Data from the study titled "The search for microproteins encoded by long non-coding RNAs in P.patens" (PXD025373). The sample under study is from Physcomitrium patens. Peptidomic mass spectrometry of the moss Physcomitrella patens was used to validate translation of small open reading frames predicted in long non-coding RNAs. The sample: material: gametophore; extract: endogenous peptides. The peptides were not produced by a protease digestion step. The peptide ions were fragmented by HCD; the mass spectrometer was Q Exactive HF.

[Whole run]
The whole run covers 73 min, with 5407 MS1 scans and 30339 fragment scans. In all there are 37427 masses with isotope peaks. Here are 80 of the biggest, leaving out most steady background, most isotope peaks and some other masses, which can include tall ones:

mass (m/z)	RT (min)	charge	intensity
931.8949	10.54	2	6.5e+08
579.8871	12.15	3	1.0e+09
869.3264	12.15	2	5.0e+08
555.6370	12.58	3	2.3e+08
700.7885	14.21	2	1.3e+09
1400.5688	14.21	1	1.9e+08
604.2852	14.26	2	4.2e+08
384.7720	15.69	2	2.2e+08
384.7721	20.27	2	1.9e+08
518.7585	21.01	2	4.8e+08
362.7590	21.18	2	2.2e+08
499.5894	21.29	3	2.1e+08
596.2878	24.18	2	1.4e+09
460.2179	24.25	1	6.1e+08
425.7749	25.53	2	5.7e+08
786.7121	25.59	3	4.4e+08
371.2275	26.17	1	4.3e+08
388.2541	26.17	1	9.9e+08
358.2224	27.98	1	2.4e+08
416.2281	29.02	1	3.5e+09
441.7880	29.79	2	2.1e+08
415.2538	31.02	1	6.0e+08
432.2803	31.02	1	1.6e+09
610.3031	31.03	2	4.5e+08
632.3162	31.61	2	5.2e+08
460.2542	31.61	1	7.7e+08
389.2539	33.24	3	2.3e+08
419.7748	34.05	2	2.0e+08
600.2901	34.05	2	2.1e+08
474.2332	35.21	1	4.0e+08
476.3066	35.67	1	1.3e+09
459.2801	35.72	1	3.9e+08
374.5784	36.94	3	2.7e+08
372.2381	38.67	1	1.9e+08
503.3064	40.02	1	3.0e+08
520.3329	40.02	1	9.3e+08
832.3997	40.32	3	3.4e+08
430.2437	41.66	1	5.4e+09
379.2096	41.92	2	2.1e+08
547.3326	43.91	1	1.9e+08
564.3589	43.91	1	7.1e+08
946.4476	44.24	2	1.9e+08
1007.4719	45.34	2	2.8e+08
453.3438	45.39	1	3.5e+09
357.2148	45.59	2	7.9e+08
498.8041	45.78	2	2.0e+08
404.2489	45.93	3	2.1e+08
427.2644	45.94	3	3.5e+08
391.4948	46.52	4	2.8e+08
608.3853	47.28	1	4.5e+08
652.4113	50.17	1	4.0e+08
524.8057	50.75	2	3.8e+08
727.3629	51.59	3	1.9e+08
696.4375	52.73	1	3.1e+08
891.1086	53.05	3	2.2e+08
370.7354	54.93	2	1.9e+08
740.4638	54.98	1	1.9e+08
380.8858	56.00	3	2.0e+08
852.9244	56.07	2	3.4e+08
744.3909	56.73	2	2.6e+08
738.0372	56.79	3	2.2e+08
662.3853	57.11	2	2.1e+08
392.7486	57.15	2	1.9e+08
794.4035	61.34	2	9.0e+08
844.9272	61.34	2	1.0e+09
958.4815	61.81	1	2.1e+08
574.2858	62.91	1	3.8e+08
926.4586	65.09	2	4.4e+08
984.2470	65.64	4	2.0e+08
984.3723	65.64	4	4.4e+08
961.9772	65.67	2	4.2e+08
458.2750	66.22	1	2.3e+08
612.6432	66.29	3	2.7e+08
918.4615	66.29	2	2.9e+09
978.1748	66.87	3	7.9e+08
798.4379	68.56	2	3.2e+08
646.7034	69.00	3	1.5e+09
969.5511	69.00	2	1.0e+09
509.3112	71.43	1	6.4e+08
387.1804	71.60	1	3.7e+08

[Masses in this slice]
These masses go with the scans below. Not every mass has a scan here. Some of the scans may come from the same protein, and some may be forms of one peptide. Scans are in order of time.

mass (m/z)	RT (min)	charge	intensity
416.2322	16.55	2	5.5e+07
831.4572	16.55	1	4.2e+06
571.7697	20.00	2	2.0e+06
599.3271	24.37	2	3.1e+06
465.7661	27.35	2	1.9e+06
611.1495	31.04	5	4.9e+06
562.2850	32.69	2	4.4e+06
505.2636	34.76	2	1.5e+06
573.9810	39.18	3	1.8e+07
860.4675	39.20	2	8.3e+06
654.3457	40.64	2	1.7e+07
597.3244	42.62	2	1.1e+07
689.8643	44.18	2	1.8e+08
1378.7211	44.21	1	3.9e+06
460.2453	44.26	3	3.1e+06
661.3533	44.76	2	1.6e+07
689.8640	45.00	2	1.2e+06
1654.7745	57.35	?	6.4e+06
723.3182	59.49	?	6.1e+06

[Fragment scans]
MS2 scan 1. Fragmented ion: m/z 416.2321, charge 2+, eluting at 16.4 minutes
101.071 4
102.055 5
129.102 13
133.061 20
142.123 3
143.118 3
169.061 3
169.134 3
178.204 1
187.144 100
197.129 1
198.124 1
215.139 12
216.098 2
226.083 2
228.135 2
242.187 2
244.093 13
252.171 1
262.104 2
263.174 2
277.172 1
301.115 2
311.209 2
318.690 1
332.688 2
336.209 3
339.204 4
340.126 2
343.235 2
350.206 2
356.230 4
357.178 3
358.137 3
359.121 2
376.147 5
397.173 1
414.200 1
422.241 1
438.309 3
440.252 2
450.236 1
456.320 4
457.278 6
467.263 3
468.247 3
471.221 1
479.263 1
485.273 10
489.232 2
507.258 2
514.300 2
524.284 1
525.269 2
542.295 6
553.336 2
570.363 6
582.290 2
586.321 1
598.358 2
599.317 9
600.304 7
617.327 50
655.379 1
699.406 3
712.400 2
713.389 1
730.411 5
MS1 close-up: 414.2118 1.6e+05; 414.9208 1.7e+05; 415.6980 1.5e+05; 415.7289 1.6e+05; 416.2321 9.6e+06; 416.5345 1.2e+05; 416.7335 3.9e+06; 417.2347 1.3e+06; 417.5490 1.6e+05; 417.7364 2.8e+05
Ranking:
1. TIKINEGG | 0.95
Protein: Uncharacterized protein (LOC112291799, A0A2K1JIX3)
Fragment annotation: 133.061 = y(2)+, 262.104 = y(3)+, 376.147 = y(4)+, 489.232 = y(5)+, 617.327 = y(6)+, 730.411 = y(7)+, 215.139 = b(2)+, 343.235 = b(3)+, 456.320 = b(4)+, 570.363 = b(5)+, 699.406 = b(6)+, 350.206 = b(6)++, 244.093 = y(3)-H2O+, 358.137 = y(4)-H2O+, 359.121 = y(4)-NH3+, 471.221 = y(5)-H2O+, 599.317 = y(6)-H2O+, 600.304 = y(6)-NH3+, 712.400 = y(7)-H2O+, 713.389 = y(7)-NH3+, 197.129 = b(2)-H2O+, 438.309 = b(4)-H2O+, 553.336 = b(5)-NH3+, 277.172 = b(5)-NH3++, 187.144 = a(2)+, 228.135 = int. IN, 242.187 = int. IK, 301.115 = int. NEG, 356.230 = int. KIN, 357.178 = int. INE, 414.200 = int. INEG, 485.273 = int. KINE, 102.055 = immonium E

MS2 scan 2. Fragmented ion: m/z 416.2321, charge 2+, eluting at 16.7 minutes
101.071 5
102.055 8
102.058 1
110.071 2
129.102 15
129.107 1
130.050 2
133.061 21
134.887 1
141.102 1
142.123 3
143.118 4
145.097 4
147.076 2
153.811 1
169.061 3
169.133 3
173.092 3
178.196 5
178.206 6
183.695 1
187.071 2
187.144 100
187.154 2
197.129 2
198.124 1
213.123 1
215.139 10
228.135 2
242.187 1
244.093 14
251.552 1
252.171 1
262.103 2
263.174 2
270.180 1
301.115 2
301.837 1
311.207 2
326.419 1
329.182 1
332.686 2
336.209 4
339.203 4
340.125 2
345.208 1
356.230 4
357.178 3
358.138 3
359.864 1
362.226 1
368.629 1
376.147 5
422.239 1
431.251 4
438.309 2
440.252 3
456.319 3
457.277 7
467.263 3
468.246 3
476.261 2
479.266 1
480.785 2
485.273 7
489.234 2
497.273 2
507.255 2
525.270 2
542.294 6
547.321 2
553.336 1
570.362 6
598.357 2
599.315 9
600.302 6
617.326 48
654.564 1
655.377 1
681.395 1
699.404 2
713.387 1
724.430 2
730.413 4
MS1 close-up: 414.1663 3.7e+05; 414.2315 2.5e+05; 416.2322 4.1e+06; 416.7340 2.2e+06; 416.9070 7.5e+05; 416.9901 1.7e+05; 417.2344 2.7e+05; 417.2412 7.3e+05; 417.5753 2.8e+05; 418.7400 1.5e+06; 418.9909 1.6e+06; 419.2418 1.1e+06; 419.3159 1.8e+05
The same precursor as scan 1 and at about the same time. Recurring here: scan 1's b(5)+, b(6)+, y(2)+, y(3)+, y(4)+, y(5)+, y(6)+ and y(7)+.
Ranking:
1. TIKINEGG | 0.98
Protein: Uncharacterized protein (LOC112291799, A0A2K1JIX3)
Fragment annotation: 133.061 = y(2)+, 262.103 = y(3)+, 376.147 = y(4)+, 489.234 = y(5)+, 617.326 = y(6)+, 730.413 = y(7)+, 215.139 = b(2)+, 456.319 = b(4)+, 570.362 = b(5)+, 699.404 = b(6)+, 244.093 = y(3)-H2O+, 358.138 = y(4)-H2O+, 599.315 = y(6)-H2O+, 600.302 = y(6)-NH3+, 713.387 = y(7)-NH3+, 197.129 = b(2)-H2O+, 438.309 = b(4)-H2O+, 553.336 = b(5)-NH3+, 681.395 = b(6)-H2O+, 187.144 = a(2)+, 169.061 = int. EG-H2O, 187.071 = int. EG, 228.135 = int. IN, 242.187 = int. IK, 301.115 = int. NEG, 356.230 = int. KIN, 357.178 = int. INE, 485.273 = int. KINE, 102.055 = immonium E

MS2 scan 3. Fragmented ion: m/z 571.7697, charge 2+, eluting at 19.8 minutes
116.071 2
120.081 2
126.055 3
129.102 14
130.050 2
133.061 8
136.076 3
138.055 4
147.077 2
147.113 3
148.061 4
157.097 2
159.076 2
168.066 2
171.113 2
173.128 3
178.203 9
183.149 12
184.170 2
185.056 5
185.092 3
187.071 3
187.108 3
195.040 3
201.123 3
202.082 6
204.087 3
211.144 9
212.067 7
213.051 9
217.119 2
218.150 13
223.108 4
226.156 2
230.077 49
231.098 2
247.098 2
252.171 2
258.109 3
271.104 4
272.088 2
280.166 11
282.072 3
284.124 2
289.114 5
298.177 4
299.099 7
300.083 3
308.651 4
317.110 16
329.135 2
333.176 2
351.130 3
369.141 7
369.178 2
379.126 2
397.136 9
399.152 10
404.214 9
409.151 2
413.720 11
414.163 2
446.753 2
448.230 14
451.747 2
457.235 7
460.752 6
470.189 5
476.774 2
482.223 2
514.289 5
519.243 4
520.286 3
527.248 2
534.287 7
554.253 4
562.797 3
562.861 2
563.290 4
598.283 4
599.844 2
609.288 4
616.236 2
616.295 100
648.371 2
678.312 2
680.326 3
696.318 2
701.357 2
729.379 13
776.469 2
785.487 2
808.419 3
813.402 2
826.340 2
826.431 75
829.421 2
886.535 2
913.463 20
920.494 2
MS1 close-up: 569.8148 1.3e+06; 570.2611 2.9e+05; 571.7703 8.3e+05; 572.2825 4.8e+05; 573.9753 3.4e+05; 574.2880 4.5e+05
Ranking:
1. DNSPLPDADAK | 0.99
Protein: Uncharacterized protein (LOC112291799, A0A2K1JIX3)
Fragment annotation: 147.113 = y(1)+, 218.150 = y(2)+, 333.176 = y(3)+, 404.214 = y(4)+, 519.243 = y(5)+, 616.295 = y(6)+, 308.651 = y(6)++, 729.379 = y(7)+, 826.431 = y(8)+, 413.720 = y(8)++, 913.463 = y(9)+, 457.235 = y(9)++, 230.077 = b(2)+, 317.110 = b(3)+, 414.163 = b(4)+, 527.248 = b(5)+, 129.102 = y(1)-H2O+, 201.123 = y(2)-NH3+, 598.283 = y(6)-H2O+, 808.419 = y(8)-H2O+, 448.230 = y(9)-H2O++, 212.067 = b(2)-H2O+, 213.051 = b(2)-NH3+, 299.099 = b(3)-H2O+, 300.083 = b(3)-NH3+, 397.136 = b(4)-NH3+, 202.082 = a(2)+, 289.114 = a(3)+, 157.097 = int. SP-CO, 159.076 = int. DA-CO, 183.149 = int. PL-CO, 185.092 = int. SP, 187.071 = int. DA, 211.144 = int. PL, 258.109 = int. ADA, 280.166 = int. SPL-H2O, 284.124 = int. PDA, 298.177 = int. SPL, 399.152 = int. PDAD, 470.189 = int. PDADA, 609.288 = int. PLPDAD

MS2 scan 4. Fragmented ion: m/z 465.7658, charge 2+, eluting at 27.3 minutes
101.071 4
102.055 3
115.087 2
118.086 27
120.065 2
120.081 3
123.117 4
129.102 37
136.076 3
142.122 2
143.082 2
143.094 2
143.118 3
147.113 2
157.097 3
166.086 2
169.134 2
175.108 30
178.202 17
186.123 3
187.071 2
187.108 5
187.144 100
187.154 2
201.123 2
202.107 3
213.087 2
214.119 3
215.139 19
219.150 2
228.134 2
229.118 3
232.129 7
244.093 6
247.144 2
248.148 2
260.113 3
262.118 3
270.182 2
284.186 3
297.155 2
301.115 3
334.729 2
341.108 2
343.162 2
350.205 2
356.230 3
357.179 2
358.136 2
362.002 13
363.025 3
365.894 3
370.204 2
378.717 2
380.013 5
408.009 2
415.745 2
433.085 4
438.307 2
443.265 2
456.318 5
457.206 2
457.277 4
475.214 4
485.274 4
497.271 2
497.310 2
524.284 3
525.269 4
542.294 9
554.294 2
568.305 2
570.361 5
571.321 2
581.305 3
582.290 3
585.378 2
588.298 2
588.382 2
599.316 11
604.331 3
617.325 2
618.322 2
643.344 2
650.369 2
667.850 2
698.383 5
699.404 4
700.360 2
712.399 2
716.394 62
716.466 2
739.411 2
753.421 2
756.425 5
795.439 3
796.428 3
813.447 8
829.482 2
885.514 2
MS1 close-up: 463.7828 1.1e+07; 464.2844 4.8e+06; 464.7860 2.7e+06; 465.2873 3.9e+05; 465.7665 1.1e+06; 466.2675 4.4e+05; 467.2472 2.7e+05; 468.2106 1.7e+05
Against scan 1, this peptide measures about 99.07 Da heavier. Shared peaks include scan 1's b(2)+, b(4)+, b(5)+, b(6)+ and b(6)++. Shifted by that mass: that scan's y(2)+ to 232.129 (y(3)+ here), y(4)+ to 475.214 (y(5)+ here), y(5)+ to 588.298 (y(6)+ here), y(6)+ to 716.394 (y(7)+ here), y(7)+ to 829.482 (y(8)+ here).
Ranking:
1. TIKINEGGV | 0.99
Protein: Uncharacterized protein (LOC112291799, A0A2K1JIX3)
Fragment annotation: 118.086 = y(1)+, 175.108 = y(2)+, 232.129 = y(3)+, 475.214 = y(5)+, 588.298 = y(6)+, 716.394 = y(7)+, 829.482 = y(8)+, 215.139 = b(2)+, 456.318 = b(4)+, 570.361 = b(5)+, 699.404 = b(6)+, 350.205 = b(6)++, 756.425 = b(7)+, 378.717 = b(7)++, 813.447 = b(8)+, 157.097 = y(2)-H2O+, 214.119 = y(3)-H2O+, 343.162 = y(4)-H2O+, 457.206 = y(5)-H2O+, 698.383 = y(7)-H2O+, 438.307 = b(4)-H2O+, 370.204 = b(7)-NH3++, 795.439 = b(8)-H2O+, 796.428 = b(8)-NH3+, 187.144 = a(2)+, 187.071 = int. EG, 228.134 = int. IN, 244.093 = int. NE, 301.115 = int. NEG, 356.230 = int. KIN, 357.179 = int. INE, 358.136 = int. NEGG, 485.274 = int. KINE, 102.055 = immonium E

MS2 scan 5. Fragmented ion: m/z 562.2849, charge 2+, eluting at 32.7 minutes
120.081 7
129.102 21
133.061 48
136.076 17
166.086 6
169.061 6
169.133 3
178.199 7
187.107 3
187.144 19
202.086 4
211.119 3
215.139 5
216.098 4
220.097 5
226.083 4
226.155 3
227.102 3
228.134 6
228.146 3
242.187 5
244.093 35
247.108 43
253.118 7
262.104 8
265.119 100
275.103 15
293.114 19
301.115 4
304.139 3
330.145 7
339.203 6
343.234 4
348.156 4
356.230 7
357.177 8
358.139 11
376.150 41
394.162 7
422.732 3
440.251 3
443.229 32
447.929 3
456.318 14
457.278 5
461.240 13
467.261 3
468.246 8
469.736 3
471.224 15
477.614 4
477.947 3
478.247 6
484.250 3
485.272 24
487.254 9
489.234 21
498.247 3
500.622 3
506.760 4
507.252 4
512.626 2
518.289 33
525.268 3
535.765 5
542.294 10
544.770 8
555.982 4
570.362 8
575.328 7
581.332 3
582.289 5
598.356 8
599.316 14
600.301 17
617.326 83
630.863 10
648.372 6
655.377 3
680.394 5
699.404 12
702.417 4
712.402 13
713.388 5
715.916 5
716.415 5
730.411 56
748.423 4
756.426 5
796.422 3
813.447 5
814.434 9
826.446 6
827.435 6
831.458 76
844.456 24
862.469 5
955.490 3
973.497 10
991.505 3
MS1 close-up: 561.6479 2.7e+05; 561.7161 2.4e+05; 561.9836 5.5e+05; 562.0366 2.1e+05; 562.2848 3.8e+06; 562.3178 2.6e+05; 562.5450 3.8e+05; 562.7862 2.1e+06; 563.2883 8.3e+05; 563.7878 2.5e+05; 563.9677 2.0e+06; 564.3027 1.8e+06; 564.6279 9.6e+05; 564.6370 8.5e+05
Compared with scan 1, this peptide measures about 292.11 Da heavier. The peaks in common include scan 1's y(2)+, y(3)+, y(4)+, y(5)+, y(6)+ and y(7)+. Moved by the same mass: scan 1's b(4)+ to 748.423 (b(6)+ here), b(5)+ to 862.469 (b(7)+ here), b(6)+ to 991.505 (b(8)+ here).
Ranking:
1. EYTIKINEGG | 0.98
Protein: Uncharacterized protein (LOC112291799, A0A2K1JIX3)
Fragment annotation: 133.061 = y(2)+, 262.104 = y(3)+, 376.150 = y(4)+, 489.234 = y(5)+, 617.326 = y(6)+, 730.411 = y(7)+, 831.458 = y(8)+, 293.114 = b(2)+, 394.162 = b(3)+, 748.423 = b(6)+, 862.469 = b(7)+, 991.505 = b(8)+, 244.093 = y(3)-H2O+, 358.139 = y(4)-H2O+, 471.224 = y(5)-H2O+, 599.316 = y(6)-H2O+, 600.301 = y(6)-NH3+, 712.402 = y(7)-H2O+, 713.388 = y(7)-NH3+, 813.447 = y(8)-H2O+, 814.434 = y(8)-NH3+, 275.103 = b(2)-H2O+, 844.456 = b(7)-H2O+, 422.732 = b(7)-H2O++, 973.497 = b(8)-H2O+, 487.254 = b(8)-H2O++, 265.119 = a(2)+, 187.144 = int. TI-CO, 215.139 = int. TI, 228.134 = int. IN, 242.187 = int. IK, 301.115 = int. NEG, 343.234 = int. TIK, 356.230 = int. KIN, 357.177 = int. INE, 456.318 = int. TIKI, 485.272 = int. KINE, 136.076 = immonium Y

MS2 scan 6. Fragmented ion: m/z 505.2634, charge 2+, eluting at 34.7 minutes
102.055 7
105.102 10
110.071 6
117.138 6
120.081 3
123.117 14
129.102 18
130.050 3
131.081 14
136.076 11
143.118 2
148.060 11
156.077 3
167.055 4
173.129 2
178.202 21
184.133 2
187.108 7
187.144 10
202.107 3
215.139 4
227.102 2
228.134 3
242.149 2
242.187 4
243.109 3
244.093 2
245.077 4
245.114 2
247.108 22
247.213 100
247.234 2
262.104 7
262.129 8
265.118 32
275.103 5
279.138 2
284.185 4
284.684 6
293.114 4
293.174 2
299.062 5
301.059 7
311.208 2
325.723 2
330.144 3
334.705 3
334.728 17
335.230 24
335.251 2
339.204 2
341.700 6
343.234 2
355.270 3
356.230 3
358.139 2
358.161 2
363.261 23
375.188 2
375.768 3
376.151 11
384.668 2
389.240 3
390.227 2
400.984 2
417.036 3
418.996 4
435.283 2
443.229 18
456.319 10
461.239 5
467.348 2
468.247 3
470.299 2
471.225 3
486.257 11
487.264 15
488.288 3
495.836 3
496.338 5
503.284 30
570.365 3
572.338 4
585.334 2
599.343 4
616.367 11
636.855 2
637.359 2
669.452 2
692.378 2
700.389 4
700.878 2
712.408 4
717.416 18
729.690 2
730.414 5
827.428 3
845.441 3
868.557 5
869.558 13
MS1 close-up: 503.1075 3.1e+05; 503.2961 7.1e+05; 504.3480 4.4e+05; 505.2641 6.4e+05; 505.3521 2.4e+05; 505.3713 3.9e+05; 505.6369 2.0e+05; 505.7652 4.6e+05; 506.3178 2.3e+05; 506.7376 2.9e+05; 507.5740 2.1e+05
Compared with scan 5, this peptide measures about 114.04 Da lighter. The peaks in common include that scan's b(2)+. Moved by the same mass: scan 5's y(3)+ to 148.060 (y(1)+ here), y(4)+ to 262.104 (y(2)+ here), y(5)+ to 375.188 (y(3)+ here), y(6)+ to 503.284 (y(4)+ here), y(7)+ to 616.367 (y(5)+ here).
Ranking:
1. EYTIKINE | 0.99
Protein: Uncharacterized protein (LOC112291799, A0A2K1JIX3)
Fragment annotation: 148.060 = y(1)+, 262.104 = y(2)+, 375.188 = y(3)+, 503.284 = y(4)+, 616.367 = y(5)+, 717.416 = y(6)+, 293.114 = b(2)+, 130.050 = y(1)-H2O+, 244.093 = y(2)-H2O+, 245.077 = y(2)-NH3+, 358.161 = y(3)-NH3+, 486.257 = y(4)-NH3+, 599.343 = y(5)-NH3+, 700.389 = y(6)-NH3+, 275.103 = b(2)-H2O+, 376.151 = b(3)-H2O+, 730.414 = b(6)-H2O+, 845.441 = b(7)-NH3+, 102.055 = a(1)+, 265.118 = a(2)+, 343.234 = int. TIK, 355.270 = int. IKI, 356.230 = int. KIN, 456.319 = int. TIKI, 136.076 = immonium Y

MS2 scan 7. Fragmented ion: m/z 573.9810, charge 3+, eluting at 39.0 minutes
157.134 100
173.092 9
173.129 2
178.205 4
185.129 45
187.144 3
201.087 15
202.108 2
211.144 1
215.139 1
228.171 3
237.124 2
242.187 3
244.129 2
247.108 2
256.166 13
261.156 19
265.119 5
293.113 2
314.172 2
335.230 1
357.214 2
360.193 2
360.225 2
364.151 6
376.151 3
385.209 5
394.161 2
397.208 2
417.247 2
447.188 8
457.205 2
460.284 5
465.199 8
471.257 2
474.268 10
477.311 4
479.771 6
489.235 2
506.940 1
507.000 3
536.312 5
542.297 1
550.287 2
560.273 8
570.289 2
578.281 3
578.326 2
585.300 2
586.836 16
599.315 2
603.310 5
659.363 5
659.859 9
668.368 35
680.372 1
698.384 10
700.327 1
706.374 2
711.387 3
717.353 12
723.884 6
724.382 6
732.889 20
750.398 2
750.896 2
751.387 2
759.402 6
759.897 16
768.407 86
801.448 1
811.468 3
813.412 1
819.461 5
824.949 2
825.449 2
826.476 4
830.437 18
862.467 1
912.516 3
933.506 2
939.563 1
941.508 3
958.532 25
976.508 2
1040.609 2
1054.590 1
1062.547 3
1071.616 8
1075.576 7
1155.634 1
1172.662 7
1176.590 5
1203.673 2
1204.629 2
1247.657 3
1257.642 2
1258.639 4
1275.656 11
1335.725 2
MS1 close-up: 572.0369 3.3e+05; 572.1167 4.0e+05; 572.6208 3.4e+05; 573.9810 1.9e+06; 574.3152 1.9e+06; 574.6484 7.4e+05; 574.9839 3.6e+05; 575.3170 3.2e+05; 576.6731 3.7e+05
Ranking:
1. AIAEYTIKINEGGVKN | 0.99
Protein: Uncharacterized protein (LOC112291799, A0A2K1JIX3)
Fragment annotation: 261.156 = y(2)+, 360.225 = y(3)+, 417.247 = y(4)+, 474.268 = y(5)+, 603.310 = y(6)+, 717.353 = y(7)+, 830.437 = y(8)+, 958.532 = y(9)+, 479.771 = y(9)++, 1071.616 = y(10)+, 536.312 = y(10)++, 1172.662 = y(11)+, 586.836 = y(11)++, 1335.725 = y(12)+, 668.368 = y(12)++, 732.889 = y(13)++, 768.407 = y(14)++, 824.949 = y(15)++, 185.129 = b(2)+, 256.166 = b(3)+, 385.209 = b(4)+, 244.129 = y(2)-NH3+, 585.300 = y(6)-H2O+, 700.327 = y(7)-NH3+, 813.412 = y(8)-NH3+, 941.508 = y(9)-NH3+, 471.257 = y(9)-NH3++, 1054.590 = y(10)-NH3+, 1155.634 = y(11)-NH3+, 578.326 = y(11)-NH3++, 659.363 = y(12)-H2O++, 659.859 = y(12)-NH3++, 723.884 = y(13)-H2O++, 724.382 = y(13)-NH3++, 759.402 = y(14)-H2O++, 759.897 = y(14)-NH3++, 157.134 = a(2)+, 228.171 = a(3)+, 357.214 = a(4)+, 173.092 = int. AE-CO, 187.144 = int. TI-CO, 201.087 = int. AE, 215.139 = int. TI, 237.124 = int. YT-CO, 242.187 = int. IK, 247.108 = int. YT-H2O, 265.119 = int. YT, 293.113 = int. EY, 314.172 = int. IAE, 364.151 = int. AEY, 376.151 = int. EYT-H2O, 394.161 = int. EYT, 465.199 = int. AEYT, 825.449 = y(15)++ isotope

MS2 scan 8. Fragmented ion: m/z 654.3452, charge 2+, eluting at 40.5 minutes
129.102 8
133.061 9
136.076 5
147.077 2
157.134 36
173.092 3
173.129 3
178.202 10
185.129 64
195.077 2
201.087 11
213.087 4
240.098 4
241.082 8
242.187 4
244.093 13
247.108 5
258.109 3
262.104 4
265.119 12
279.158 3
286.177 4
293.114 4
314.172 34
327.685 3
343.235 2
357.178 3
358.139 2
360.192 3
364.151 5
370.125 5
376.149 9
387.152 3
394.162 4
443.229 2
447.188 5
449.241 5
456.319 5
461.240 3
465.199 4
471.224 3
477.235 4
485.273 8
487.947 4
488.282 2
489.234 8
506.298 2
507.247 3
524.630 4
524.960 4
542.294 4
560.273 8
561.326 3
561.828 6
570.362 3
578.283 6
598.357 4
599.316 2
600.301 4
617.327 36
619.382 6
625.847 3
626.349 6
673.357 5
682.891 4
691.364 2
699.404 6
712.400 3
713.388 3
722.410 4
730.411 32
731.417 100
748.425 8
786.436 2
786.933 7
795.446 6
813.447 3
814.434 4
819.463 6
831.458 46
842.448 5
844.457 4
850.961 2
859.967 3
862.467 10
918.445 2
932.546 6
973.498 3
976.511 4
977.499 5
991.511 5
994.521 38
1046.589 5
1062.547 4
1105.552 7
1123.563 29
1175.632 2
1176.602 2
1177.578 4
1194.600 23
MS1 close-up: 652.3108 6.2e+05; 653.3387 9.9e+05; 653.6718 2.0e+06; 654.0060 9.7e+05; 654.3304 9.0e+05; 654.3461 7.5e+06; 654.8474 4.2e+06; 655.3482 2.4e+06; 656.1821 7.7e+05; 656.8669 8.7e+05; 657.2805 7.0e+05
Against scan 5, the neutral mass is about 184.12 Da heavier. Shared peaks include that scan's y(2)+, y(3)+, y(4)+, y(5)+, y(6)+, y(7)+ and y(8)+. Shifted by that mass: scan 5's b(2)+ to 477.235 (b(4)+ here), b(3)+ to 578.283 (b(5)+ here), b(6)+ to 932.546 (b(8)+ here), b(7)+ to 1046.589 (b(9)+ here), b(8)+ to 1175.632 (b(10)+ here).
Ranking:
1. IAEYTIKINEGG | 0.99
Protein: Uncharacterized protein (LOC112291799, A0A2K1JIX3)
Fragment annotation: 133.061 = y(2)+, 262.104 = y(3)+, 376.149 = y(4)+, 489.234 = y(5)+, 617.327 = y(6)+, 730.411 = y(7)+, 831.458 = y(8)+, 994.521 = y(9)+, 1123.563 = y(10)+, 1194.600 = y(11)+, 185.129 = b(2)+, 314.172 = b(3)+, 477.235 = b(4)+, 578.283 = b(5)+, 691.364 = b(6)+, 819.463 = b(7)+, 932.546 = b(8)+, 1046.589 = b(9)+, 1175.632 = b(10)+, 244.093 = y(3)-H2O+, 358.139 = y(4)-H2O+, 471.224 = y(5)-H2O+, 599.316 = y(6)-H2O+, 600.301 = y(6)-NH3+, 712.400 = y(7)-H2O+, 713.388 = y(7)-NH3+, 813.447 = y(8)-H2O+, 814.434 = y(8)-NH3+, 976.511 = y(9)-H2O+, 977.499 = y(9)-NH3+, 1105.552 = y(10)-H2O+, 1176.602 = y(11)-H2O+, 1177.578 = y(11)-NH3+, 560.273 = b(5)-H2O+, 673.357 = b(6)-H2O+, 157.134 = a(2)+, 286.177 = a(3)+, 449.241 = a(4)+, 173.092 = int. AE-CO, 201.087 = int. AE, 242.187 = int. IK, 247.108 = int. YT-H2O, 265.119 = int. YT, 293.114 = int. EY, 343.235 = int. TIK, 357.178 = int. INE, 364.151 = int. AEY, 394.162 = int. EYT, 456.319 = int. TIKI, 465.199 = int. AEYT, 485.273 = int. KINE, 506.298 = int. YTIK, 507.247 = int. EYTI, 136.076 = immonium Y

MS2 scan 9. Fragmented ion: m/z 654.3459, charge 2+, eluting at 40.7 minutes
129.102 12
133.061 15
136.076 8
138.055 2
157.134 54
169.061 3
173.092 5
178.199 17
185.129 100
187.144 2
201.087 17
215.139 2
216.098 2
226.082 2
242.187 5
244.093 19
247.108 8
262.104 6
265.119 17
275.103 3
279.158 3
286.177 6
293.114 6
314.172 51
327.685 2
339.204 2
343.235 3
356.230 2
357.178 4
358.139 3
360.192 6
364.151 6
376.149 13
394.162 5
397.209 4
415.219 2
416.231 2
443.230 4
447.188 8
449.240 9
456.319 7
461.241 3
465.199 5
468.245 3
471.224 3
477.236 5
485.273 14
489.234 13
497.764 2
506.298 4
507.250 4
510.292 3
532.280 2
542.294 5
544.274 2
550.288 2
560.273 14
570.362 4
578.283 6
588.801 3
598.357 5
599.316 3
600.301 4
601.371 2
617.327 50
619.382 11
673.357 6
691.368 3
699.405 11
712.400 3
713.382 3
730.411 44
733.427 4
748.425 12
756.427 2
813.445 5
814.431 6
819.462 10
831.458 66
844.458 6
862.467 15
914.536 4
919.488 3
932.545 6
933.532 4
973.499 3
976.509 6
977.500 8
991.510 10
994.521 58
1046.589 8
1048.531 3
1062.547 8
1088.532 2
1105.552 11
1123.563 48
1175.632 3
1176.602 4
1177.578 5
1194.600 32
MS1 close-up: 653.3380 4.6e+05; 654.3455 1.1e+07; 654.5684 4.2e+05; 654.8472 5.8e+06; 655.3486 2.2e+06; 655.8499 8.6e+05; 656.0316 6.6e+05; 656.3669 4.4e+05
Same precursor as scan 8 and at about the same time. Shared peaks include that scan's y(4)+, y(5)+, y(6)+, y(7)+, y(8)+, y(9)+, y(10)+ and y(11)+.
Ranking:
1. IAEYTIKINEGG | 0.99
Protein: Uncharacterized protein (LOC112291799, A0A2K1JIX3)
Fragment annotation: 133.061 = y(2)+, 262.104 = y(3)+, 376.149 = y(4)+, 489.234 = y(5)+, 617.327 = y(6)+, 730.411 = y(7)+, 831.458 = y(8)+, 416.231 = y(8)++, 994.521 = y(9)+, 497.764 = y(9)++, 1123.563 = y(10)+, 1194.600 = y(11)+, 185.129 = b(2)+, 314.172 = b(3)+, 477.236 = b(4)+, 578.283 = b(5)+, 691.368 = b(6)+, 819.462 = b(7)+, 932.545 = b(8)+, 1046.589 = b(9)+, 1175.632 = b(10)+, 244.093 = y(3)-H2O+, 358.139 = y(4)-H2O+, 471.224 = y(5)-H2O+, 599.316 = y(6)-H2O+, 600.301 = y(6)-NH3+, 712.400 = y(7)-H2O+, 713.382 = y(7)-NH3+, 813.445 = y(8)-H2O+, 814.431 = y(8)-NH3+, 976.509 = y(9)-H2O+, 977.500 = y(9)-NH3+, 1105.552 = y(10)-H2O+, 1177.578 = y(11)-NH3+, 588.801 = y(11)-H2O++, 560.273 = b(5)-H2O+, 673.357 = b(6)-H2O+, 914.536 = b(8)-H2O+, 157.134 = a(2)+, 286.177 = a(3)+, 449.240 = a(4)+, 550.288 = a(5)+, 173.092 = int. AE-CO, 187.144 = int. TI-CO, 201.087 = int. AE, 215.139 = int. TI, 242.187 = int. IK, 247.108 = int. YT-H2O, 265.119 = int. YT, 275.103 = int. EY-H2O, 293.114 = int. EY, 343.235 = int. TIK, 356.230 = int. KIN, 357.178 = int. INE, 364.151 = int. AEY, 394.162 = int. EYT, 456.319 = int. TIKI, 465.199 = int. AEYT, 485.273 = int. KINE, 506.298 = int. YTIK, 136.076 = immonium Y

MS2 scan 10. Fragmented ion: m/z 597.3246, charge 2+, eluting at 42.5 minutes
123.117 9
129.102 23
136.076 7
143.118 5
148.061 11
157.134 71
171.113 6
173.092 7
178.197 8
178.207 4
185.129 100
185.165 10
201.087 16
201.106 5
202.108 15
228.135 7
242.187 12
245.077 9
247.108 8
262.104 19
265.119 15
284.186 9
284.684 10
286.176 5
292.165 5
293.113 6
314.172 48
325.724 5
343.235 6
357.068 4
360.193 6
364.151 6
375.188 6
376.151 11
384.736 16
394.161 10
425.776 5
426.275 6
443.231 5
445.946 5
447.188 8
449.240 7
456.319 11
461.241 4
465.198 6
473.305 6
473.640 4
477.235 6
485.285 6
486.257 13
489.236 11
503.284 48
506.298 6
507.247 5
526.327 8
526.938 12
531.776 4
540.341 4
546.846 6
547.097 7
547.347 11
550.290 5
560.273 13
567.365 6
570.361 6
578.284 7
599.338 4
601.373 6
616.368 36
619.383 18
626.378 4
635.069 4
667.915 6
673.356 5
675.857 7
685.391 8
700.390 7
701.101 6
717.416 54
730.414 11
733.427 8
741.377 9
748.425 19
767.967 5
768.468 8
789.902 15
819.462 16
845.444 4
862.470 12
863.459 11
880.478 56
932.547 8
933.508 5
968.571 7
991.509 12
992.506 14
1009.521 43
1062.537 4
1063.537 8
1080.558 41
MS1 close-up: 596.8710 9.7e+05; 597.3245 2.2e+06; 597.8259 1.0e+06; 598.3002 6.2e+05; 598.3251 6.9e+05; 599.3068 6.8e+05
Compared with scan 8, the neutral mass is about 114.04 Da lighter. The peaks in common include scan 8's b(2)+, b(3)+, b(4)+, b(5)+, b(7)+ and b(8)+. Shifted by that mass: that scan's y(3)+ to 148.061 (y(1)+ here), y(4)+ to 262.104 (y(2)+ here), y(5)+ to 375.188 (y(3)+ here), y(6)+ to 503.284 (y(4)+ here), y(7)+ to 616.368 (y(5)+ here).
Ranking:
1. IAEYTIKINE | 0.99
Protein: Uncharacterized protein (LOC112291799, A0A2K1JIX3)
Fragment annotation: 148.061 = y(1)+, 262.104 = y(2)+, 375.188 = y(3)+, 503.284 = y(4)+, 616.368 = y(5)+, 717.416 = y(6)+, 880.478 = y(7)+, 1009.521 = y(8)+, 1080.558 = y(9)+, 185.129 = b(2)+, 314.172 = b(3)+, 477.235 = b(4)+, 578.284 = b(5)+, 819.462 = b(7)+, 932.547 = b(8)+, 245.077 = y(2)-NH3+, 486.257 = y(4)-NH3+, 599.338 = y(5)-NH3+, 700.390 = y(6)-NH3+, 862.470 = y(7)-H2O+, 863.459 = y(7)-NH3+, 991.509 = y(8)-H2O+, 1063.537 = y(9)-NH3+, 531.776 = y(9)-H2O++, 560.273 = b(5)-H2O+, 673.356 = b(6)-H2O+, 157.134 = a(2)+, 286.176 = a(3)+, 449.240 = a(4)+, 550.290 = a(5)+, 173.092 = int. AE-CO, 201.087 = int. AE, 228.135 = int. IN, 242.187 = int. IK, 247.108 = int. YT-H2O, 265.119 = int. YT, 293.113 = int. EY, 343.235 = int. TIK, 364.151 = int. AEY, 376.151 = int. EYT-H2O, 394.161 = int. EYT, 456.319 = int. TIKI, 465.198 = int. AEYT, 506.298 = int. YTIK, 507.247 = int. EYTI, 136.076 = immonium Y, 992.506 = y(8)-H2O+ isotope

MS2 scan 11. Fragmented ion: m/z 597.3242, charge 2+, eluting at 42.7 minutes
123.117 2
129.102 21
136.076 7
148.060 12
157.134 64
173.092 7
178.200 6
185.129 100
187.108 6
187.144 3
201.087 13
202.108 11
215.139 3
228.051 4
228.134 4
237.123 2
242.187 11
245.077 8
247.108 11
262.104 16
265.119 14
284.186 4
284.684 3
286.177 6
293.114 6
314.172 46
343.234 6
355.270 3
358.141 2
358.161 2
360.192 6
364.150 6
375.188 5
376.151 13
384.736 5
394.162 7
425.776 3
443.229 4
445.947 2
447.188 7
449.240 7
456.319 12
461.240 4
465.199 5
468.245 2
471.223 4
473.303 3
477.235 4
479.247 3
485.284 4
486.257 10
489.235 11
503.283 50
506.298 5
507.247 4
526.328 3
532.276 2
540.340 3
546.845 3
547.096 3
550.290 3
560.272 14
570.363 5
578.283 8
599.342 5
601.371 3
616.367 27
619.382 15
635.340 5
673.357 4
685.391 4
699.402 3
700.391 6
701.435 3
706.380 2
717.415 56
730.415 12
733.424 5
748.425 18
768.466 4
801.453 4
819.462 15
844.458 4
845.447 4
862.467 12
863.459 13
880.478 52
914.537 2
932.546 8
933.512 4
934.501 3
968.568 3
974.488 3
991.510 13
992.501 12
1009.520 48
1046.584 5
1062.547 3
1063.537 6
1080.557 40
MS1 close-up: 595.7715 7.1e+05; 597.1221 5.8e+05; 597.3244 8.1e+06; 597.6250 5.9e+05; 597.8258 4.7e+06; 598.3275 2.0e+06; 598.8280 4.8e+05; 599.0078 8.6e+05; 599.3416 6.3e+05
The same precursor as scan 10 and at about the same time. Recurring here: that scan's y(2)+, y(3)+, y(4)+, y(5)+, y(6)+, y(7)+, y(8)+ and y(9)+.
Ranking:
1. IAEYTIKINE | 0.99
Protein: Uncharacterized protein (LOC112291799, A0A2K1JIX3)
Fragment annotation: 148.060 = y(1)+, 262.104 = y(2)+, 375.188 = y(3)+, 503.283 = y(4)+, 616.367 = y(5)+, 717.415 = y(6)+, 880.478 = y(7)+, 1009.520 = y(8)+, 1080.557 = y(9)+, 185.129 = b(2)+, 314.172 = b(3)+, 477.235 = b(4)+, 578.283 = b(5)+, 819.462 = b(7)+, 932.546 = b(8)+, 1046.584 = b(9)+, 245.077 = y(2)-NH3+, 358.161 = y(3)-NH3+, 486.257 = y(4)-NH3+, 599.342 = y(5)-NH3+, 699.402 = y(6)-H2O+, 700.391 = y(6)-NH3+, 862.467 = y(7)-H2O+, 863.459 = y(7)-NH3+, 991.510 = y(8)-H2O+, 992.501 = y(8)-NH3+, 1062.547 = y(9)-H2O+, 1063.537 = y(9)-NH3+, 560.272 = b(5)-H2O+, 673.357 = b(6)-H2O+, 801.453 = b(7)-H2O+, 914.537 = b(8)-H2O+, 157.134 = a(2)+, 286.177 = a(3)+, 449.240 = a(4)+, 550.290 = a(5)+, 173.092 = int. AE-CO, 187.144 = int. TI-CO, 201.087 = int. AE, 215.139 = int. TI, 228.134 = int. IN, 237.123 = int. YT-CO, 242.187 = int. IK, 247.108 = int. YT-H2O, 265.119 = int. YT, 293.114 = int. EY, 343.234 = int. TIK, 355.270 = int. IKI, 364.150 = int. AEY, 376.151 = int. EYT-H2O, 394.162 = int. EYT, 456.319 = int. TIKI, 465.199 = int. AEYT, 506.298 = int. YTIK, 507.247 = int. EYTI, 136.076 = immonium Y

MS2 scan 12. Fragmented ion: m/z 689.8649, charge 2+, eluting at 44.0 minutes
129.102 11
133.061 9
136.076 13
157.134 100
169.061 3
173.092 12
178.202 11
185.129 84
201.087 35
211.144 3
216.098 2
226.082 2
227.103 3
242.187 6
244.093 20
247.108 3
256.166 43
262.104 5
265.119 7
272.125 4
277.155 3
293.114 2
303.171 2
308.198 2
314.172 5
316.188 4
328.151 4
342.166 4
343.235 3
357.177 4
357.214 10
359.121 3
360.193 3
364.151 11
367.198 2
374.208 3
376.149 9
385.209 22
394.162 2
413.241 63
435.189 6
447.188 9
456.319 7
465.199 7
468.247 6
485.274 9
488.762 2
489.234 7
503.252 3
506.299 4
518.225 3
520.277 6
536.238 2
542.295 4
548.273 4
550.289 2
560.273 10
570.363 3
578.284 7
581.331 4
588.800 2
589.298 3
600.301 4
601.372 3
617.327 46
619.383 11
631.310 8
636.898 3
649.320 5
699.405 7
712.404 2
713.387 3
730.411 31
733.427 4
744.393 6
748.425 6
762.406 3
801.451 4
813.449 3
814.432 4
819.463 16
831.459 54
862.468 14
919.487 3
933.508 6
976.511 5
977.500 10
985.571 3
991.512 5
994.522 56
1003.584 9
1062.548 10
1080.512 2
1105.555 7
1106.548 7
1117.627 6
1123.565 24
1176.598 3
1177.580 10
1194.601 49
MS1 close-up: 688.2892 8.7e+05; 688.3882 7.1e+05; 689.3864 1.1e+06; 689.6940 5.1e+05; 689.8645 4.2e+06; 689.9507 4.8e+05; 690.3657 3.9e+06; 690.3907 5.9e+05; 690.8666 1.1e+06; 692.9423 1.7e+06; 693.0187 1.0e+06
Relative to scan 9, the neutral mass is about 71.04 Da heavier. Shared peaks include that scan's y(4)+, y(5)+, y(6)+, y(7)+, y(8)+, y(9)+, y(10)+ and y(11)+. Shifted by that mass: that scan's b(2)+ to 256.166 (b(3)+ here), b(3)+ to 385.209 (b(4)+ here), b(4)+ to 548.273 (b(5)+ here), b(5)+ to 649.320 (b(6)+ here), b(6)+ to 762.406 (b(7)+ here).
Ranking:
1. AIAEYTIKINEGG | 0.99
Protein: Uncharacterized protein (LOC112291799, A0A2K1JIX3)
Fragment annotation: 133.061 = y(2)+, 262.104 = y(3)+, 376.149 = y(4)+, 489.234 = y(5)+, 617.327 = y(6)+, 730.411 = y(7)+, 831.459 = y(8)+, 994.522 = y(9)+, 1123.565 = y(10)+, 1194.601 = y(11)+, 185.129 = b(2)+, 256.166 = b(3)+, 385.209 = b(4)+, 548.273 = b(5)+, 649.320 = b(6)+, 762.406 = b(7)+, 1003.584 = b(9)+, 1117.627 = b(10)+, 244.093 = y(3)-H2O+, 359.121 = y(4)-NH3+, 600.301 = y(6)-NH3+, 712.404 = y(7)-H2O+, 713.387 = y(7)-NH3+, 813.449 = y(8)-H2O+, 814.432 = y(8)-NH3+, 976.511 = y(9)-H2O+, 977.500 = y(9)-NH3+, 488.762 = y(9)-H2O++, 1105.555 = y(10)-H2O+, 1106.548 = y(10)-NH3+, 1176.598 = y(11)-H2O+, 1177.580 = y(11)-NH3+, 588.800 = y(11)-H2O++, 367.198 = b(4)-H2O+, 631.310 = b(6)-H2O+, 744.393 = b(7)-H2O+, 985.571 = b(9)-H2O+, 157.134 = a(2)+, 357.214 = a(4)+, 520.277 = a(5)+, 173.092 = int. AE-CO, 201.087 = int. AE, 242.187 = int. IK, 247.108 = int. YT-H2O, 265.119 = int. YT, 293.114 = int. EY, 314.172 = int. IAE, 343.235 = int. TIK, 357.177 = int. INE, 364.151 = int. AEY, 394.162 = int. EYT, 456.319 = int. TIKI, 465.199 = int. AEYT, 485.274 = int. KINE, 506.299 = int. YTIK, 136.076 = immonium Y, 589.298 = y(11)-H2O++ isotope

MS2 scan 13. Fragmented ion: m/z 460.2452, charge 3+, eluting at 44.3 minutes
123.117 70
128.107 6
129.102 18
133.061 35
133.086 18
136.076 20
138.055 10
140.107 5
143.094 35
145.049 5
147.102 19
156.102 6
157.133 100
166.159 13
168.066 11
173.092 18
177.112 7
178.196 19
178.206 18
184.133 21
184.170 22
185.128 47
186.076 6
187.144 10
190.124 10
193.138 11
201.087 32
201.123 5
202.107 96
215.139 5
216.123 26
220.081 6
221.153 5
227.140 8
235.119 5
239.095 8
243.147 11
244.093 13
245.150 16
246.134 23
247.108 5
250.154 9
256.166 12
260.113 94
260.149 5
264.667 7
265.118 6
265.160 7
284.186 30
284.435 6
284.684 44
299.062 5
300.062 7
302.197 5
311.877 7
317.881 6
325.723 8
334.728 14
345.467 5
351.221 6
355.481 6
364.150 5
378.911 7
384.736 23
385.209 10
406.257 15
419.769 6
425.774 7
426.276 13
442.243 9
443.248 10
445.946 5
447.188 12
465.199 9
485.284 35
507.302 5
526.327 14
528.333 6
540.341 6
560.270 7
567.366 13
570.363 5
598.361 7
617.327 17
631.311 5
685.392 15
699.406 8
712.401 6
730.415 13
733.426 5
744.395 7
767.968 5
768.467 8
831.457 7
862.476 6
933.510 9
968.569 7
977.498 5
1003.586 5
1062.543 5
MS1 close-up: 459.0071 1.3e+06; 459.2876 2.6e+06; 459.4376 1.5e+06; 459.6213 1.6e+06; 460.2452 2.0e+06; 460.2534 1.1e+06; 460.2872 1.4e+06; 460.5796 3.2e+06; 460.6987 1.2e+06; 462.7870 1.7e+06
Same neutral mass as scan 12, in a different charge state and at about the same time. Shared peaks include that scan's b(2)+, b(3)+, b(4)+, b(9)+, y(2)+, y(6)+, y(7)+ and y(8)+.
Ranking:
1. AIAEYTIKINEGG | 0.99
Protein: Uncharacterized protein (LOC112291799, A0A2K1JIX3)
Fragment annotation: 133.061 = y(2)+, 617.327 = y(6)+, 730.415 = y(7)+, 831.457 = y(8)+, 185.128 = b(2)+, 256.166 = b(3)+, 385.209 = b(4)+, 1003.586 = b(9)+, 244.093 = y(3)-H2O+, 712.401 = y(7)-H2O+, 977.498 = y(9)-NH3+, 631.311 = b(6)-H2O+, 744.395 = b(7)-H2O+, 157.133 = a(2)+, 364.150 = int. AEY, 465.199 = int. AEYT, 136.076 = immonium Y

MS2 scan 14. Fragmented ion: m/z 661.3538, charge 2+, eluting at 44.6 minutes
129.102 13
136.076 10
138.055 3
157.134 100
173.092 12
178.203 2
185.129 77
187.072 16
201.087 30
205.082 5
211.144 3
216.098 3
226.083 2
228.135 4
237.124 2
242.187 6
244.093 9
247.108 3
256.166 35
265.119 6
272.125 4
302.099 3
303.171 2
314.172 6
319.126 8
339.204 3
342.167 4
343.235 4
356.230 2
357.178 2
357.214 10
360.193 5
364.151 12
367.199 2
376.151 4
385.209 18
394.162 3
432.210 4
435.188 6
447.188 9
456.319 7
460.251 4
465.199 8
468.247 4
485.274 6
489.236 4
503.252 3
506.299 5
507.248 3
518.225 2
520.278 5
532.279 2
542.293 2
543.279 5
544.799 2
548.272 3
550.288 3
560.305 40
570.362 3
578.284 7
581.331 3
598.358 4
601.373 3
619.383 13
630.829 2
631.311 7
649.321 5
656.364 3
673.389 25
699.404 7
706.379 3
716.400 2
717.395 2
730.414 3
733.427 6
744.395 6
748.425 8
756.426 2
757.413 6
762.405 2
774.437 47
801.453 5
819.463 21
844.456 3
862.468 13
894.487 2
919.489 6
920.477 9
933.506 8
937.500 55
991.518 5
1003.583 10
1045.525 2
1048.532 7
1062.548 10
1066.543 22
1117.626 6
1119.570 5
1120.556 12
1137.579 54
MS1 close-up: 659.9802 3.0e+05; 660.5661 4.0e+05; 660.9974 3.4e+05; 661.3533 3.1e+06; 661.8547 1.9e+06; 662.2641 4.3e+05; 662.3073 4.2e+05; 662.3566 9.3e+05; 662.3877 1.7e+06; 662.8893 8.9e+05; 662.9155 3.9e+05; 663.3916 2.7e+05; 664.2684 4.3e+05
Against scan 13, the neutral mass is about 57.02 Da lighter. Recurring here: scan 13's b(2)+, b(3)+, b(4)+ and b(9)+. Shifted by that mass: that scan's y(6)+ to 560.305 (y(5)+ here), y(7)+ to 673.389 (y(6)+ here), y(8)+ to 774.437 (y(7)+ here).
Ranking:
1. AIAEYTIKINEG | 0.99
Protein: Uncharacterized protein (LOC112291799, A0A2K1JIX3)
Fragment annotation: 205.082 = y(2)+, 319.126 = y(3)+, 432.210 = y(4)+, 560.305 = y(5)+, 673.389 = y(6)+, 774.437 = y(7)+, 937.500 = y(8)+, 1066.543 = y(9)+, 1137.579 = y(10)+, 185.129 = b(2)+, 256.166 = b(3)+, 385.209 = b(4)+, 548.272 = b(5)+, 649.321 = b(6)+, 762.405 = b(7)+, 1003.583 = b(9)+, 1117.626 = b(10)+, 187.072 = y(2)-H2O+, 302.099 = y(3)-NH3+, 542.293 = y(5)-H2O+, 543.279 = y(5)-NH3+, 656.364 = y(6)-NH3+, 756.426 = y(7)-H2O+, 757.413 = y(7)-NH3+, 919.489 = y(8)-H2O+, 920.477 = y(8)-NH3+, 460.251 = y(8)-H2O++, 1048.532 = y(9)-H2O+, 1119.570 = y(10)-H2O+, 1120.556 = y(10)-NH3+, 367.199 = b(4)-H2O+, 631.311 = b(6)-H2O+, 744.395 = b(7)-H2O+, 157.134 = a(2)+, 357.214 = a(4)+, 520.278 = a(5)+, 173.092 = int. AE-CO, 201.087 = int. AE, 216.098 = int. NE-CO, 226.083 = int. NE-H2O, 228.135 = int. IN, 237.124 = int. YT-CO, 242.187 = int. IK, 244.093 = int. NE, 247.108 = int. YT-H2O, 265.119 = int. YT, 314.172 = int. IAE, 343.235 = int. TIK, 356.230 = int. KIN, 357.178 = int. INE, 364.151 = int. AEY, 376.151 = int. EYT-H2O, 394.162 = int. EYT, 456.319 = int. TIKI, 465.199 = int. AEYT, 485.274 = int. KINE, 506.299 = int. YTIK, 507.248 = int. EYTI, 136.076 = immonium Y

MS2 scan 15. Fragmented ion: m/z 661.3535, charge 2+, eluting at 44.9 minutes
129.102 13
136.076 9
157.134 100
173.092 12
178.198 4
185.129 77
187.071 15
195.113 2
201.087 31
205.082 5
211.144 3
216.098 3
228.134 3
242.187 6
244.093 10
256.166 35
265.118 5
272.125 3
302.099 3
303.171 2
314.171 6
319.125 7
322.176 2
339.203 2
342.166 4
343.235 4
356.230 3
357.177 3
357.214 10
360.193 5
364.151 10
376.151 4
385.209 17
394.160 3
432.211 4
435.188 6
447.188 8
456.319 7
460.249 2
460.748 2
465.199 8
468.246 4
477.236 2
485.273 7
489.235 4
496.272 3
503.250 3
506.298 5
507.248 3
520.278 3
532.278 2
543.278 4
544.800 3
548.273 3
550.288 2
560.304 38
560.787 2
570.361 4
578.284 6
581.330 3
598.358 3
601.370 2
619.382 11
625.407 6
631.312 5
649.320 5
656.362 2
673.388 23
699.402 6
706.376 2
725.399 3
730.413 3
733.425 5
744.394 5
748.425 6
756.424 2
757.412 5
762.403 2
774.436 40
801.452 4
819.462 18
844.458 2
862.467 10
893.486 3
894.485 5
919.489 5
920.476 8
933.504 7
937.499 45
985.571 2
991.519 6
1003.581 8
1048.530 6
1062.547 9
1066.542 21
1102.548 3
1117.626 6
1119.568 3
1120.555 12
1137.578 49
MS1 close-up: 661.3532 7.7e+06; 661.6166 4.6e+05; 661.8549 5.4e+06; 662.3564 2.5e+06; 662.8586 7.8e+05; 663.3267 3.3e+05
The same precursor as scan 14 and at about the same time. Recurring here: that scan's y(3)+, y(4)+, y(5)+, y(6)+, y(7)+, y(8)+, y(9)+ and y(10)+.
Ranking:
1. AIAEYTIKINEG | 0.99
Protein: Uncharacterized protein (LOC112291799, A0A2K1JIX3)
Fragment annotation: 205.082 = y(2)+, 319.125 = y(3)+, 432.211 = y(4)+, 560.304 = y(5)+, 673.388 = y(6)+, 774.436 = y(7)+, 937.499 = y(8)+, 1066.542 = y(9)+, 1137.578 = y(10)+, 185.129 = b(2)+, 256.166 = b(3)+, 385.209 = b(4)+, 548.273 = b(5)+, 649.320 = b(6)+, 762.403 = b(7)+, 1003.581 = b(9)+, 1117.626 = b(10)+, 187.071 = y(2)-H2O+, 302.099 = y(3)-NH3+, 543.278 = y(5)-NH3+, 656.362 = y(6)-NH3+, 756.424 = y(7)-H2O+, 757.412 = y(7)-NH3+, 919.489 = y(8)-H2O+, 920.476 = y(8)-NH3+, 460.249 = y(8)-H2O++, 1048.530 = y(9)-H2O+, 1119.568 = y(10)-H2O+, 1120.555 = y(10)-NH3+, 631.312 = b(6)-H2O+, 744.394 = b(7)-H2O+, 985.571 = b(9)-H2O+, 157.134 = a(2)+, 357.214 = a(4)+, 520.278 = a(5)+, 173.092 = int. AE-CO, 201.087 = int. AE, 216.098 = int. NE-CO, 228.134 = int. IN, 242.187 = int. IK, 244.093 = int. NE, 265.118 = int. YT, 314.171 = int. IAE, 343.235 = int. TIK, 356.230 = int. KIN, 357.177 = int. INE, 364.151 = int. AEY, 376.151 = int. EYT-H2O, 394.160 = int. EYT, 456.319 = int. TIKI, 465.199 = int. AEYT, 477.236 = int. IAEY, 485.273 = int. KINE, 506.298 = int. YTIK, 507.248 = int. EYTI, 136.076 = immonium Y, 460.748 = y(8)-H2O++ isotope

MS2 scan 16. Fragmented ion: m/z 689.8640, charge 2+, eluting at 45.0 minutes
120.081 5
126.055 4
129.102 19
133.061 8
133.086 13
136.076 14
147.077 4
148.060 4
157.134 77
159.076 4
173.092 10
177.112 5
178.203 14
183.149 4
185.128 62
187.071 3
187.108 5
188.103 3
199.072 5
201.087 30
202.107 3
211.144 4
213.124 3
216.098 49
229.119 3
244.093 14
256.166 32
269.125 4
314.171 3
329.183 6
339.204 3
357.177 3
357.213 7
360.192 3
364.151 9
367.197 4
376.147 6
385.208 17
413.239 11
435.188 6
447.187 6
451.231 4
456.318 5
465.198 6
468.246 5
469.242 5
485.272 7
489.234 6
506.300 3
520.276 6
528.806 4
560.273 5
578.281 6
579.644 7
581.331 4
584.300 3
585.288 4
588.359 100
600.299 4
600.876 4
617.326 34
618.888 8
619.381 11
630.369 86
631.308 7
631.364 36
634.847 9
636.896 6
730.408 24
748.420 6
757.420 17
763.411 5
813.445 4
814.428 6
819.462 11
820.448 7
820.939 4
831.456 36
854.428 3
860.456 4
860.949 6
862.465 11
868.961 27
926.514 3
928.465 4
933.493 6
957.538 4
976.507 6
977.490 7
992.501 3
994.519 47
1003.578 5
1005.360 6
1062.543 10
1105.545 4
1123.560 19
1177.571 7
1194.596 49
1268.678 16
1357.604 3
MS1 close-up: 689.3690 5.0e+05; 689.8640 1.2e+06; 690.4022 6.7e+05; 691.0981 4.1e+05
The same neutral mass as scan 13, at another charge. Recurring here: scan 13's b(2)+, b(3)+, b(4)+, b(9)+, y(2)+, y(6)+, y(7)+ and y(8)+.
Ranking:
1. AIAEYTIKINEGG | 0.99
Protein: Uncharacterized protein (LOC112291799, A0A2K1JIX3)
Fragment annotation: 133.061 = y(2)+, 376.147 = y(4)+, 489.234 = y(5)+, 617.326 = y(6)+, 730.408 = y(7)+, 831.456 = y(8)+, 994.519 = y(9)+, 1123.560 = y(10)+, 1194.596 = y(11)+, 185.128 = b(2)+, 256.166 = b(3)+, 385.208 = b(4)+, 1003.578 = b(9)+, 244.093 = y(3)-H2O+, 600.299 = y(6)-NH3+, 813.445 = y(8)-H2O+, 814.428 = y(8)-NH3+, 976.507 = y(9)-H2O+, 977.490 = y(9)-NH3+, 1105.545 = y(10)-H2O+, 1177.571 = y(11)-NH3+, 367.197 = b(4)-H2O+, 631.308 = b(6)-H2O+, 157.134 = a(2)+, 357.213 = a(4)+, 314.171 = int. IAE, 357.177 = int. INE, 364.151 = int. AEY, 456.318 = int. TIKI, 465.198 = int. AEYT, 485.272 = int. KINE, 506.300 = int. YTIK, 136.076 = immonium Y

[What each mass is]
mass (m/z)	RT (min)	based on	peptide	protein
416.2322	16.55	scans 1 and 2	TIKINEGG	Uncharacterized protein (A0A2K1JIX3)
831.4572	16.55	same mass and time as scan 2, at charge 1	TIKINEGG	Uncharacterized protein (A0A2K1JIX3)
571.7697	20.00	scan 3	DNSPLPDADAK	Uncharacterized protein (A0A2K1JIX3)
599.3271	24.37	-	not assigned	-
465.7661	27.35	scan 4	TIKINEGGV	Uncharacterized protein (A0A2K1JIX3)
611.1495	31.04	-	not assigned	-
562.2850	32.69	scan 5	EYTIKINEGG	Uncharacterized protein (A0A2K1JIX3)
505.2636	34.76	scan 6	EYTIKINE	Uncharacterized protein (A0A2K1JIX3)
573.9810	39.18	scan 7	AIAEYTIKINEGGVKN	Uncharacterized protein (A0A2K1JIX3)
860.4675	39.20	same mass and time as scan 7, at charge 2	AIAEYTIKINEGGVKN	Uncharacterized protein (A0A2K1JIX3)
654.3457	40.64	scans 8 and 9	IAEYTIKINEGG	Uncharacterized protein (A0A2K1JIX3)
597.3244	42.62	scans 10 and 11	IAEYTIKINE	Uncharacterized protein (A0A2K1JIX3)
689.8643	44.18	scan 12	AIAEYTIKINEGG	Uncharacterized protein (A0A2K1JIX3)
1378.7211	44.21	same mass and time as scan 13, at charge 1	AIAEYTIKINEGG	Uncharacterized protein (A0A2K1JIX3)
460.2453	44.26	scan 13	AIAEYTIKINEGG	Uncharacterized protein (A0A2K1JIX3)
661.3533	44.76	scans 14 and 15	AIAEYTIKINEG	Uncharacterized protein (A0A2K1JIX3)
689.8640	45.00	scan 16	AIAEYTIKINEGG	Uncharacterized protein (A0A2K1JIX3)
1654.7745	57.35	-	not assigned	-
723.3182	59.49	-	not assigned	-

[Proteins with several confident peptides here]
- Scans 1, 2, 3, 4, 5, 6, 7, 8, 9, 10, 11, 12, 13, 14, 15 and 16: 10 peptides of Uncharacterized protein (LOC112291799, A0A2K1JIX3). These scans cover residues 74-100 of its 543 residues.